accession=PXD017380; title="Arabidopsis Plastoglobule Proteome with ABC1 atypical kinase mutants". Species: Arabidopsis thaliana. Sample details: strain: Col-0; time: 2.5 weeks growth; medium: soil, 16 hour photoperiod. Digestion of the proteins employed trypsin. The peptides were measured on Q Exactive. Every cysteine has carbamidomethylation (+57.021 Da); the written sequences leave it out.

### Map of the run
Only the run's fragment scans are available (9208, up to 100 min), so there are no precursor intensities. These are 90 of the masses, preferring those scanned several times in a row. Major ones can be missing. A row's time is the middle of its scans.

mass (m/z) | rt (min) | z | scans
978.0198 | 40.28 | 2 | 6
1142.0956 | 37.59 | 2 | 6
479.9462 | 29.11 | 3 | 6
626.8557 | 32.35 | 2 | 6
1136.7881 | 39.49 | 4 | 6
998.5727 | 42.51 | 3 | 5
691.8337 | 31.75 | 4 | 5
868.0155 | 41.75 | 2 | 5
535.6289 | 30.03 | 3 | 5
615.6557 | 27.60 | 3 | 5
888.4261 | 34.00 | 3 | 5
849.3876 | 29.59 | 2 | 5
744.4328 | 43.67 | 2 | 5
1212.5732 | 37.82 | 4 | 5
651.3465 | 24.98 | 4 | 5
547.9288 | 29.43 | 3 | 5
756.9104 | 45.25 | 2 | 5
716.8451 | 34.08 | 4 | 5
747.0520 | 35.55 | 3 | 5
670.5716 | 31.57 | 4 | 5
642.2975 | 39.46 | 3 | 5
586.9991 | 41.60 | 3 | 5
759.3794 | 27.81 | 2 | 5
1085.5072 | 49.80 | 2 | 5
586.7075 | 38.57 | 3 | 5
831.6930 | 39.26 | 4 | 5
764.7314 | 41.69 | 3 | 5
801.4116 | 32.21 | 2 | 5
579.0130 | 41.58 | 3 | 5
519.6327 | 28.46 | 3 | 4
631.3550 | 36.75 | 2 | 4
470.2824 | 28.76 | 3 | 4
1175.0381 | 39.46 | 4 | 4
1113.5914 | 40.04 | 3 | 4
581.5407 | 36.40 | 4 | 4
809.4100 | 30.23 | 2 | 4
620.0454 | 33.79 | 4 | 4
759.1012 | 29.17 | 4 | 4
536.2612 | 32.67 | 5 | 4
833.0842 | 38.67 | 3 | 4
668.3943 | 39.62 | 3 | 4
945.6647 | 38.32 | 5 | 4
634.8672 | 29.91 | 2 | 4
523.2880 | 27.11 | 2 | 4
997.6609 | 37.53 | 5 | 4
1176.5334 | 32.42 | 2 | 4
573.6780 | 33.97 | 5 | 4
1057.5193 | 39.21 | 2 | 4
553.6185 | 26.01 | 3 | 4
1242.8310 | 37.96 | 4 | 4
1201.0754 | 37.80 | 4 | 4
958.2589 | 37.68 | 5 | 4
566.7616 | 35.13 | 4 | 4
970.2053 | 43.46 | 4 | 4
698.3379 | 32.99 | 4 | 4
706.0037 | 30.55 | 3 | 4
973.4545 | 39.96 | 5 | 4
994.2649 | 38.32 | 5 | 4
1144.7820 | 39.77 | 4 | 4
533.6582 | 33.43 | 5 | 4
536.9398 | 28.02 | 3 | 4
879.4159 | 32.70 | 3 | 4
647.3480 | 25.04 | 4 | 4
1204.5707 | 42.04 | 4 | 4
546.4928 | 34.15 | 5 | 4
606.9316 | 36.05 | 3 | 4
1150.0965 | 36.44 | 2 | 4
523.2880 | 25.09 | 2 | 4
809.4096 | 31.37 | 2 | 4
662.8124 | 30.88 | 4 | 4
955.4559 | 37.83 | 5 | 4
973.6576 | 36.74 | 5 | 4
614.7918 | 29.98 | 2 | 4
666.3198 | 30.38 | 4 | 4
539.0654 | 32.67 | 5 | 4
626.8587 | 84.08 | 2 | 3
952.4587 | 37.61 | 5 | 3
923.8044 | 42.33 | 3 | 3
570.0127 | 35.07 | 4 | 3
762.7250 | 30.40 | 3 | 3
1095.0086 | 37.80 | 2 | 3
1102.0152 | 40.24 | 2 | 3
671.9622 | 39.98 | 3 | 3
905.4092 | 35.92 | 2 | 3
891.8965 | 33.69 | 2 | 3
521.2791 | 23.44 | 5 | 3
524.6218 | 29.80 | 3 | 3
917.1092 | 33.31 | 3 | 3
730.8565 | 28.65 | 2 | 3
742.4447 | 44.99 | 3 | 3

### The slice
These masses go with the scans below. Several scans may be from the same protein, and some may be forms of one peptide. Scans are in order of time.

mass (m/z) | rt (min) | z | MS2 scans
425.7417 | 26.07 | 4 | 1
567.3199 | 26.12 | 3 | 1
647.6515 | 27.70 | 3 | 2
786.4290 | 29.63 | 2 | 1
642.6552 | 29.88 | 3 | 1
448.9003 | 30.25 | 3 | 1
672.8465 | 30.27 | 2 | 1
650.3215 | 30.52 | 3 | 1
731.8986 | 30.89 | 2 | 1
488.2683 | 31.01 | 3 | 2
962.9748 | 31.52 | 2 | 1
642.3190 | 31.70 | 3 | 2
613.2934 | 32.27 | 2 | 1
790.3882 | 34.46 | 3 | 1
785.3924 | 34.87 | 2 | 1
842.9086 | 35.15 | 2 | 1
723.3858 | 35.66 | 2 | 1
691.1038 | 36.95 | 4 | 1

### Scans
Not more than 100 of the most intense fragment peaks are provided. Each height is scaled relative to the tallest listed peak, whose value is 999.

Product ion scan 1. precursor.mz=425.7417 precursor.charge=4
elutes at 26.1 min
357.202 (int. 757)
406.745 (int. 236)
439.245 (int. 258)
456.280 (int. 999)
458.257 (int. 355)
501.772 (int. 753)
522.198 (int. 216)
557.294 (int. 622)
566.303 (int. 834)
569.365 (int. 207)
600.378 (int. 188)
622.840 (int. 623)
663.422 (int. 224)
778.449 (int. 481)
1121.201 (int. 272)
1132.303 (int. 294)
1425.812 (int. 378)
Peptide candidates:
* KDLVIESHDAAFKVK: 0.90
From: Allene oxide synthase, chloroplastic (CYP74A, Q96242)
Fragment assignments: 456.280 = b4, 458.257 = y8++, 501.772 = y9++, 557.294 = y10-H2O++, 566.303 = y10++, 569.365 = b5, 622.840 = y11++, 663.422 = y6, 778.449 = y7

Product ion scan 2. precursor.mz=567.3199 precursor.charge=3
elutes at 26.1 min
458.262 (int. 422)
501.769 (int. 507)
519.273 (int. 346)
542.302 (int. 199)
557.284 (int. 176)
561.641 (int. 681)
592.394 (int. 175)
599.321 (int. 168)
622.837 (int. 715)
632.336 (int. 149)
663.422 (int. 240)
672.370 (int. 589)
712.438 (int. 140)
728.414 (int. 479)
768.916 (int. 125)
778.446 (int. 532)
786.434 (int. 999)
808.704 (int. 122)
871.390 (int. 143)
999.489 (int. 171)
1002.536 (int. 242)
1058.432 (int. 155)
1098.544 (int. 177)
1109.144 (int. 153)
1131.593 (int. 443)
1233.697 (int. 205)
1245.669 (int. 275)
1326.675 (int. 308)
Same neutral mass as scan 1, in a different charge state and at about the same time. Shared peaks include scan 1's y6, y7, y8++, y9++ and y11++.
Peptide candidates:
* KDLVIESHDAAFKVK: 0.99
From: Allene oxide synthase, chloroplastic (CYP74A, Q96242)
Fragment assignments: 458.262 = y8++, 501.769 = y9++, 519.273 = b9++, 557.284 = y10-H2O++, 561.641 = precursor-NH3+++, 622.837 = y11++, 663.422 = y6, 672.370 = y12++, 768.916 = b14-NH3++, 778.446 = y7, 786.434 = y14++, 1002.536 = y9, 1131.593 = y10, 1326.675 = b12

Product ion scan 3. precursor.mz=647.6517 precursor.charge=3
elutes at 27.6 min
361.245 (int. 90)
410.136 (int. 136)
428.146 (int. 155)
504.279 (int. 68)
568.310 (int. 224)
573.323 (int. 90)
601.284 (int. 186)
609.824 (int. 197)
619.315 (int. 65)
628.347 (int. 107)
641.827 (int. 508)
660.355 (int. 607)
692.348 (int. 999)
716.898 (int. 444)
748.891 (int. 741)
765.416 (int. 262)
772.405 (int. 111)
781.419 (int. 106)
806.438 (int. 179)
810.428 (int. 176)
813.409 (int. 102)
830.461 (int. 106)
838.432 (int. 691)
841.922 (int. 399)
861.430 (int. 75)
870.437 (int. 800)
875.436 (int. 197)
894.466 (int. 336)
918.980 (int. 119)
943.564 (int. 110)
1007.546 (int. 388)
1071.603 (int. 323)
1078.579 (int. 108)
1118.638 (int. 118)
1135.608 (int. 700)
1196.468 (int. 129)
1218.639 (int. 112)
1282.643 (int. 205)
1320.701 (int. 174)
Peptide candidates:
* SNGGELTM[Oxidation]GAIEKM[Oxidation]ELTK: 0.99
From: Allene oxide synthase, chloroplastic (CYP74A, Q96242)
Fragment assignments: 361.245 = y3, 428.146 = b5-NH3, 504.279 = y8++, 568.310 = y10++, 573.323 = y5-CH4SO, 609.824 = y11-CH4SO++, 619.315 = y5-H2O, 641.827 = y11++, 692.348 = y12++, 748.891 = y13++, 765.416 = y6, 813.409 = y14++, 830.461 = y7-CH4SO, 838.432 = y16-CH4SO++, 841.922 = y15++, 861.430 = y16-H2O++, 870.437 = y16++, 894.466 = y7, 1007.546 = y8, 1071.603 = y10-CH4SO, 1078.579 = y9, 1135.608 = y10, 1218.639 = y11-CH4SO, 1282.643 = y11

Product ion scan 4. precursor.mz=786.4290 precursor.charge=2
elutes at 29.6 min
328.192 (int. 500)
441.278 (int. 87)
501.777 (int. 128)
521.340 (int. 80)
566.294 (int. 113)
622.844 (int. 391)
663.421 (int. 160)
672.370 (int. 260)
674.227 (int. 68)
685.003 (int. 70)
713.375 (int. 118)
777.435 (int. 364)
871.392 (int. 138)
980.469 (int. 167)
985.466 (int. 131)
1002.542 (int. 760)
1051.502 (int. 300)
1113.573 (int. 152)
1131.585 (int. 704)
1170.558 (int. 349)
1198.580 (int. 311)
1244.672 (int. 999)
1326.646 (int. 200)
Compared with scan 1, the neutral mass is about 128.09 Da lighter. Recurring here: scan 1's y6, y9++, y10++ and y11++. Shifted by that mass: that scan's b4 to 328.192 (b3 here), b5 to 441.278 (b4 here).
Peptide candidates:
* DLVIESHDAAFKVK: 0.99
From: Allene oxide synthase, chloroplastic (CYP74A, Q96242)
Fragment assignments: 328.192 = b3, 441.278 = b4, 501.777 = y9++, 521.340 = y4, 566.294 = y10++, 622.844 = y11++, 663.421 = y6, 672.370 = y12++, 713.375 = b13++, 980.469 = b9, 1002.542 = y9, 1051.502 = b10, 1113.573 = y10-H2O, 1131.585 = y10, 1198.580 = b11, 1244.672 = y11, 1326.646 = b12

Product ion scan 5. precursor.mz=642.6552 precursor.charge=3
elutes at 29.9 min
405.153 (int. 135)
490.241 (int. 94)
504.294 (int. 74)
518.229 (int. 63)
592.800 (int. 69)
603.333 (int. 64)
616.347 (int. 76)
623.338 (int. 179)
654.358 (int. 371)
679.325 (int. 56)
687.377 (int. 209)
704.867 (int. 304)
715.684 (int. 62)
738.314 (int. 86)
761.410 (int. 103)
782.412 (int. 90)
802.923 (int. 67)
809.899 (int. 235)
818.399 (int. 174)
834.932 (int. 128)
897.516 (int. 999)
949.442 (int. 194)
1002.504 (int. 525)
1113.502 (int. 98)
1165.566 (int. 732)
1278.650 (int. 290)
Peptide candidates:
* AGEM[Oxidation]LYGYQPLATRDPK: 0.99
From: Allene oxide synthase, chloroplastic (CYP74A, Q96242)
Fragment assignments: 504.294 = y9-H2O++, 518.229 = b5, 616.347 = y5, 623.338 = y11++, 654.358 = internal PLATRD, 687.377 = y6, 704.867 = y12++, 738.314 = b7, 761.410 = y13++, 802.923 = y14-CH4SO++, 834.932 = y14++, 897.516 = y8

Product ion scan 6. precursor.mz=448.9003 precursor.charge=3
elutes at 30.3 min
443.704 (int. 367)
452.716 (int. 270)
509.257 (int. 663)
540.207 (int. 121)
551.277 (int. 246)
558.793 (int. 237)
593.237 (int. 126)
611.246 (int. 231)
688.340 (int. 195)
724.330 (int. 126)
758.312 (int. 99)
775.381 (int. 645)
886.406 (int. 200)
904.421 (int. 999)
Compared with scan 4, the neutral mass is about 227.16 Da lighter. Moved by the same mass, divided by the ion's charge: scan 4's y9 to 775.381 (y7 here), y10 to 904.421 (y8 here), y10++ to 452.716 (y8++ here), y11++ to 509.257 (y9++ here), y12++ to 558.793 (y10++ here).
Peptide candidates:
* DLVIESHDAAFK: 0.99
From: Allene oxide synthase, chloroplastic (CYP74A, Q96242)
Fragment assignments: 443.704 = y8-H2O++, 452.716 = y8++, 509.257 = y9++, 551.277 = y5, 558.793 = y10++, 688.340 = y6, 775.381 = y7, 886.406 = y8-H2O, 904.421 = y8

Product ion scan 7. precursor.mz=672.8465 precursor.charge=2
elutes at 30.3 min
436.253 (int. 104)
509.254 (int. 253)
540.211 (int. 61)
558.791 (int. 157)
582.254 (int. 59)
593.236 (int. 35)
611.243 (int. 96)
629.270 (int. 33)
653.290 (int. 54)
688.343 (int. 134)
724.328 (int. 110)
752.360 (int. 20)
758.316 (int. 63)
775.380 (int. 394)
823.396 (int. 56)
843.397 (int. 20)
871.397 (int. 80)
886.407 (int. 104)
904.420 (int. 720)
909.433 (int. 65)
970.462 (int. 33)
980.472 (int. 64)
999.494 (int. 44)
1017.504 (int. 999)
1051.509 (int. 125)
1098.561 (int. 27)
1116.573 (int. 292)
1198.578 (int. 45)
The same neutral mass as scan 6, at another charge and at about the same time. Shared peaks include scan 6's y6, y7, y8, y9++ and y10++.
Peptide candidates:
* DLVIESHDAAFK: 0.99
From: Allene oxide synthase, chloroplastic (CYP74A, Q96242)
Fragment assignments: 436.253 = y4, 509.254 = y9++, 558.791 = y10++, 688.343 = y6, 775.380 = y7, 886.407 = y8-H2O, 904.420 = y8, 909.433 = b8, 980.472 = b9, 999.494 = y9-H2O, 1017.504 = y9, 1051.509 = b10, 1098.561 = y10-H2O, 1116.573 = y10, 1198.578 = b11

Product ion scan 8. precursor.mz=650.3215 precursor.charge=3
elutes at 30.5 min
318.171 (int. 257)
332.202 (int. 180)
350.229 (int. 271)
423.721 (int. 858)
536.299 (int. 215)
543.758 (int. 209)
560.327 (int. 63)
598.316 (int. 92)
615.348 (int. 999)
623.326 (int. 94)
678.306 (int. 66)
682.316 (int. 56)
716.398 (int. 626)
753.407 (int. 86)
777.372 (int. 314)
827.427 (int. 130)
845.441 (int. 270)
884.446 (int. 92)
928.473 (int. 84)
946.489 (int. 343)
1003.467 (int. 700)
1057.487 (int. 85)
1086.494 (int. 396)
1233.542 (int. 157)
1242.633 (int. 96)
Peptide candidates:
* HVLWSN[Ammonia-loss]GPETETPTVGNK: 0.40
From: Allene oxide synthase, chloroplastic (CYP74A, Q96242), if the peptide is right
Fragment assignments: 536.299 = b4, 543.758 = b10-H2O++, 598.316 = y6-NH3, 615.348 = y6, 623.326 = b5, 716.398 = y7, 777.372 = b7, 827.427 = y8-H2O, 845.441 = y8, 928.473 = y9-H2O, 946.489 = y9, 1003.467 = b9, 1086.494 = b10-H2O, 1233.542 = b11

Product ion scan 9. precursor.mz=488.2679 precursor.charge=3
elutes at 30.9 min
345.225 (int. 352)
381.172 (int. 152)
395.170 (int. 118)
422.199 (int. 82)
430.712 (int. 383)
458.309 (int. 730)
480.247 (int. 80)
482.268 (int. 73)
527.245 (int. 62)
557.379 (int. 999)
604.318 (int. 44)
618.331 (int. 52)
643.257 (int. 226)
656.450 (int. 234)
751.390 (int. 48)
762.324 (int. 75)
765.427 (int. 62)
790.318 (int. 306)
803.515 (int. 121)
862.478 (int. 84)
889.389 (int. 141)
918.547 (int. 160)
Peptide candidates:
* QCAGKDFVVLVAR: 0.99
From: Allene oxide synthase, chloroplastic (CYP74A, Q96242)
Fragment assignments: 345.225 = y3, 395.170 = b7-H2O++, 458.309 = y4, 482.268 = precursor-H2O+++, 527.245 = b5-H2O, 557.379 = y5, 643.257 = b6-NH3, 656.450 = y6, 790.318 = b7-NH3, 803.515 = y7, 889.389 = b8-NH3, 918.547 = y8

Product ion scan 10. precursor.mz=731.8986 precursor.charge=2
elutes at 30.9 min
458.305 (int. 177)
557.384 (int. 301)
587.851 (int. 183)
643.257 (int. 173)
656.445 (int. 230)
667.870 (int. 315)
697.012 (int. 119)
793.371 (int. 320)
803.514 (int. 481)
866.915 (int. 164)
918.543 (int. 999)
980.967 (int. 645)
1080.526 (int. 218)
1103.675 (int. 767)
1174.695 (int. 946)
Same neutral mass as scan 9, at another charge and at about the same time. Shared peaks include scan 9's y4, y5, y6, y7 and y8.
Peptide candidates:
* QCAGKDFVVLVAR: 0.99
From: Allene oxide synthase, chloroplastic (CYP74A, Q96242)
Fragment assignments: 458.305 = y4, 557.384 = y5, 587.851 = y11++, 643.257 = b6-NH3, 656.445 = y6, 667.870 = y12++, 803.514 = y7, 918.543 = y8, 1174.695 = y11

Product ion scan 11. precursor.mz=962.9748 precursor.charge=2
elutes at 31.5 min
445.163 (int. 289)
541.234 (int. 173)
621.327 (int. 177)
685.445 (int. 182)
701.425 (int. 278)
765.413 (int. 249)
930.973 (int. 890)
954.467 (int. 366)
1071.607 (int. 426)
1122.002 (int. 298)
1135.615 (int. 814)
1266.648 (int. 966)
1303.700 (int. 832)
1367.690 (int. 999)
Against scan 3, this peptide measures about 16.00 Da lighter. Shared peaks include that scan's y6 and y10. Moved by the same mass: that scan's y11 to 1266.648.
Peptide candidates:
* SNGGELTMGAIEKM[Oxidation]ELTK: 0.90
From: Allene oxide synthase, chloroplastic (CYP74A, Q96242)
Fragment assignments: 445.163 = b5, 541.234 = b6-NH3, 765.413 = y6, 930.973 = precursor-CH4SO++, 954.467 = precursor-NH3++, 1071.607 = y10-CH4SO, 1135.615 = y10, 1266.648 = y11, 1303.700 = y12-CH4SO, 1367.690 = y12

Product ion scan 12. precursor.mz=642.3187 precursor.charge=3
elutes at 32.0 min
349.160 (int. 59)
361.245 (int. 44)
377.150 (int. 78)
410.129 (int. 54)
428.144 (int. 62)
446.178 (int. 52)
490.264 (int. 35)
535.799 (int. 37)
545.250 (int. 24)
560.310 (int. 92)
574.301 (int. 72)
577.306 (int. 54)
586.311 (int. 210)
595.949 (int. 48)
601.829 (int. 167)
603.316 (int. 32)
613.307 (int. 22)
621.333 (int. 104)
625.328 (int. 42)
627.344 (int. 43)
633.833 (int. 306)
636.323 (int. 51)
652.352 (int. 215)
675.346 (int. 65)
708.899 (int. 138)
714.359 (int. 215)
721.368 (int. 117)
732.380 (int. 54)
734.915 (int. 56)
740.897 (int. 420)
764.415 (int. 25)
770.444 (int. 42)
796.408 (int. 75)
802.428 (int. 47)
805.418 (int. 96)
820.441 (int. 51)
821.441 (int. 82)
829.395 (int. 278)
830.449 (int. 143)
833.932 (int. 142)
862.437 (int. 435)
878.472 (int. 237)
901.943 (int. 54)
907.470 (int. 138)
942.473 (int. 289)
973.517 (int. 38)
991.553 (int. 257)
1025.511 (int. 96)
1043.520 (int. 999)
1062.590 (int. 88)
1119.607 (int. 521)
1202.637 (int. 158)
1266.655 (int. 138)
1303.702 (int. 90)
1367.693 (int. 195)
Relative to scan 3, the neutral mass is about 16.00 Da lighter. Recurring here: that scan's y3. Shifted by that mass, divided by the ion's charge: scan 3's y7 to 878.472, y8 to 991.553, y9 to 1062.590, y10 to 1119.607, y10++ to 560.310.
Peptide candidates:
* SNGGELTM[Oxidation]GAIEKMELTK: 0.99
From: Allene oxide synthase, chloroplastic (CYP74A, Q96242)
Fragment assignments: 361.245 = y3, 377.150 = internal TM[Oxidation]GA, 428.144 = b5-NH3, 560.310 = y10++, 601.829 = y11-CH4SO++, 603.316 = y5-H2O, 613.307 = y17+++, 621.333 = y5, 633.833 = y11++, 636.323 = precursor-H2O+++, 675.346 = y12-H2O++, 708.899 = y13-CH4SO++, 732.380 = y13-NH3++, 740.897 = y13++, 796.408 = y14-H2O++, 805.418 = y14++, 833.932 = y15++, 862.437 = y16++, 878.472 = y7, 991.553 = y8, 1062.590 = y9, 1119.607 = y10, 1266.655 = y11, 1303.702 = y12-CH4SO, 1367.693 = y12

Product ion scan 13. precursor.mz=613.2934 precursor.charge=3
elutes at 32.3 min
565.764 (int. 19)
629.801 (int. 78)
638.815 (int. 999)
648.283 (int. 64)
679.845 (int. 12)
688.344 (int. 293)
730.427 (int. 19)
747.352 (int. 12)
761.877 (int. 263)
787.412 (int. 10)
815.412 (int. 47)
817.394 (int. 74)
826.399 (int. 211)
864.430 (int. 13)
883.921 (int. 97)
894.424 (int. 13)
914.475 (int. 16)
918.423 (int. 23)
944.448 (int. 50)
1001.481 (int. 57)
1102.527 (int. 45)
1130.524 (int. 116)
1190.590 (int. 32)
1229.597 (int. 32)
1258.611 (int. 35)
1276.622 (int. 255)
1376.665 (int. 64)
Peptide candidates:
* ADEFVPERFVGEEGEK: 0.99
From: Allene oxide synthase, chloroplastic (CYP74A, Q96242)
Fragment assignments: 629.801 = y11-H2O++, 638.815 = y11++, 648.283 = y6, 679.845 = y12-NH3++, 688.344 = y12++, 747.352 = y7, 761.877 = y13++, 817.394 = y14-H2O++, 826.399 = y14++, 883.921 = y15++, 894.424 = y8, 944.448 = b8, 1190.590 = b10, 1229.597 = b11-H2O, 1258.611 = y11-H2O, 1276.622 = y11, 1376.665 = b12

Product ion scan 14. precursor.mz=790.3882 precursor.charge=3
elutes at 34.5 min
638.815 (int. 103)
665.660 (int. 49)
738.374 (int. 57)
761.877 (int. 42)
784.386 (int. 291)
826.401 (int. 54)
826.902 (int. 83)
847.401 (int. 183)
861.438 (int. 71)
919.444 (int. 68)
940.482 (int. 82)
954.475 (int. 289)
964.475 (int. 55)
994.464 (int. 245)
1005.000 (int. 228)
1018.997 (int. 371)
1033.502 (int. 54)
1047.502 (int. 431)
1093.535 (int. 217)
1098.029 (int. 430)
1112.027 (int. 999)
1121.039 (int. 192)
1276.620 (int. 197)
Compared with scan 13, this peptide measures about 531.28 Da heavier. Recurring here: that scan's y11, y11++, y13++ and y14++.
Peptide candidates:
* IFDRADEFVPERFVGEEGEK: 0.99
From: Allene oxide synthase, chloroplastic (CYP74A, Q96242)
Fragment assignments: 638.815 = y11++, 738.374 = b12++, 761.877 = y13++, 784.386 = precursor-H2O+++, 826.401 = y14++, 826.902 = y14++ iso1, 847.401 = b7, 861.438 = b14++, 919.444 = y16++, 954.475 = b16++, 994.464 = b8, 1018.997 = b17++, 1033.502 = y9-NH3, 1047.502 = b18++, 1093.535 = b9, 1112.027 = b19++, 1276.620 = y11

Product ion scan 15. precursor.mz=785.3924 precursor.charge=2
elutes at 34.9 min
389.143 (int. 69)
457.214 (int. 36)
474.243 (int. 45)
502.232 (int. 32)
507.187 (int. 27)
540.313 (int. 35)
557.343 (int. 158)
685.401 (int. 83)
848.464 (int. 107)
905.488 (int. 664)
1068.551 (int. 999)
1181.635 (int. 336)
Peptide candidates:
* AGEMLYGYQPLATR: 0.90
From: Allene oxide synthase, chloroplastic (CYP74A, Q96242)
Fragment assignments: 474.243 = a5, 502.232 = b5, 540.313 = y5-NH3, 557.343 = y5, 685.401 = y6, 848.464 = y7, 905.488 = y8, 1068.551 = y9, 1181.635 = y10

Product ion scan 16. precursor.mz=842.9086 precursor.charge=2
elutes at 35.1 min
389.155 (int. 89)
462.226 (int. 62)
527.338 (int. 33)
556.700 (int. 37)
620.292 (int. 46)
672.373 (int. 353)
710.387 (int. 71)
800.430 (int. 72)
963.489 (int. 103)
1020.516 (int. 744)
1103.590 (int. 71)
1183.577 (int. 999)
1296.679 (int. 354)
Relative to scan 15, this peptide measures about 115.03 Da heavier. Shifted by that mass: scan 15's y5 to 672.373 (y6 here), y6 to 800.430 (y7 here), y7 to 963.489 (y8 here), y8 to 1020.516 (y9 here), y9 to 1183.577 (y10 here).
Peptide candidates:
* AGEMLYGYQPLATRD: 0.99
From: Allene oxide synthase, chloroplastic (CYP74A, Q96242)
Fragment assignments: 389.155 = b4, 462.226 = y4, 672.373 = y6, 800.430 = y7, 963.489 = y8, 1020.516 = y9, 1183.577 = y10, 1296.679 = y11

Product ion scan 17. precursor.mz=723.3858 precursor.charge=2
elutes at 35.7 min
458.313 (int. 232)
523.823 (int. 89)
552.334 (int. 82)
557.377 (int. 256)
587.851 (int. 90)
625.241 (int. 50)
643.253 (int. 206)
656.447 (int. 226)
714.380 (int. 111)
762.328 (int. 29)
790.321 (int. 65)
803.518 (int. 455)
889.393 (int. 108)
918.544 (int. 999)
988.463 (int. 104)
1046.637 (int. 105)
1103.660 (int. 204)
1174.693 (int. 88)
Compared with scan 9, the neutral mass is about 17.02 Da lighter. The peaks in common include that scan's y4, y5, y6, y7 and y8.
Peptide candidates:
* [Gln->pyro-Glu]-QCAGKDFVVLVAR: 0.99
From: Allene oxide synthase, chloroplastic (CYP74A, Q96242)
Fragment assignments: 458.313 = y4, 523.823 = y9++, 552.334 = y10++, 557.377 = y5, 587.851 = y11++, 625.241 = b6-H2O, 643.253 = b6, 656.447 = y6, 714.380 = precursor-H2O++, 762.328 = a7, 790.321 = b7, 803.518 = y7, 889.393 = b8, 918.544 = y8, 988.463 = b9, 1046.637 = y9, 1103.660 = y10, 1174.693 = y11

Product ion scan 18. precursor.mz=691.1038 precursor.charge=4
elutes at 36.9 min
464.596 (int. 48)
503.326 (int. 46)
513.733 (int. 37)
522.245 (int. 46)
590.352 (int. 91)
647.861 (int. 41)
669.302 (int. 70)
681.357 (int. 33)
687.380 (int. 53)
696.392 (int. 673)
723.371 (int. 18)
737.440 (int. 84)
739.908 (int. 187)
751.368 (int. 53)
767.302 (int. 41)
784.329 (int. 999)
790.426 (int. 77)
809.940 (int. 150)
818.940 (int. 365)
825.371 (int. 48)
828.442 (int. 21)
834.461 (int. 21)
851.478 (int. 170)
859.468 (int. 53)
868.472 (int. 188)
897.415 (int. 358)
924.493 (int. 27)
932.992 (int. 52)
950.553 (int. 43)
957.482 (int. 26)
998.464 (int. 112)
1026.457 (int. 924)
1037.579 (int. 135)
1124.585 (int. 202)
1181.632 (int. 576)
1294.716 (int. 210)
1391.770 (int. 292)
Peptide candidates:
* RYDSFDIEVGTSPLGSSVNFSSLRK: 0.99
From: Allene oxide synthase, chloroplastic (CYP74A, Q96242)
Fragment assignments: 464.596 = y13+++, 503.326 = y4, 513.733 = b8++, 647.861 = y12++, 669.302 = b5, 687.380 = y13-H2O++, 696.392 = y13++, 737.440 = y6, 739.908 = y14++, 767.302 = b6-NH3, 784.329 = b6, 790.426 = y15++, 809.940 = y16-H2O++, 818.940 = y16++, 834.461 = y7-NH3, 851.478 = y7, 859.468 = y17-H2O++, 868.472 = y17++, 897.415 = b7, 924.493 = y18-NH3++, 932.992 = y18++, 950.553 = y8, 998.464 = a8, 1026.457 = b8, 1037.579 = y9, 1181.632 = y11, 1294.716 = y12, 1391.770 = y13

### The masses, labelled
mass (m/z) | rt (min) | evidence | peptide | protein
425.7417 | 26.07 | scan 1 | KDLVIESHDAAFKVK | CYP74A
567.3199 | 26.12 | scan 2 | KDLVIESHDAAFKVK | CYP74A
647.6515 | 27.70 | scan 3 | SNGGELTM[Oxidation]GAIEKM[Oxidation]ELTK | CYP74A
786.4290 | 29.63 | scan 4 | DLVIESHDAAFKVK | CYP74A
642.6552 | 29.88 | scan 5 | AGEM[Oxidation]LYGYQPLATRDPK | CYP74A
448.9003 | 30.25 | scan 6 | DLVIESHDAAFK | CYP74A
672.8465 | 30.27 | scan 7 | DLVIESHDAAFK | CYP74A
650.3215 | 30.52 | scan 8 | HVLWSN[Ammonia-loss]GPETETPTVGNK (only a guess) | CYP74A, if the peptide is right
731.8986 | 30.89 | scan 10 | QCAGKDFVVLVAR | CYP74A
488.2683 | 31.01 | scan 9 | QCAGKDFVVLVAR | CYP74A
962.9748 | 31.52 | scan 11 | SNGGELTMGAIEKM[Oxidation]ELTK | CYP74A
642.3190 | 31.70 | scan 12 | SNGGELTM[Oxidation]GAIEKMELTK | CYP74A
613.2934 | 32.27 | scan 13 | ADEFVPERFVGEEGEK | CYP74A
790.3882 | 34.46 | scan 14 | IFDRADEFVPERFVGEEGEK | CYP74A
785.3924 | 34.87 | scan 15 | AGEMLYGYQPLATR | CYP74A
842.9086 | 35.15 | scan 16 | AGEMLYGYQPLATRD | CYP74A
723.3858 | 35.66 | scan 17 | [Gln->pyro-Glu]-QCAGKDFVVLVAR | CYP74A
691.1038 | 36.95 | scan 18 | RYDSFDIEVGTSPLGSSVNFSSLRK | CYP74A

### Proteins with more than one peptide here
- Scans 1, 2, 3, 4, 5, 6, 7, 9, 10, 11, 12, 13, 14, 15, 16, 17 and 18: 11 peptides of Allene oxide synthase, chloroplastic (CYP74A, Q96242). These scans cover residues 358-375, 397-448, 470-482 and 491-515 of its 518 residues. Scan 8 may belong here too.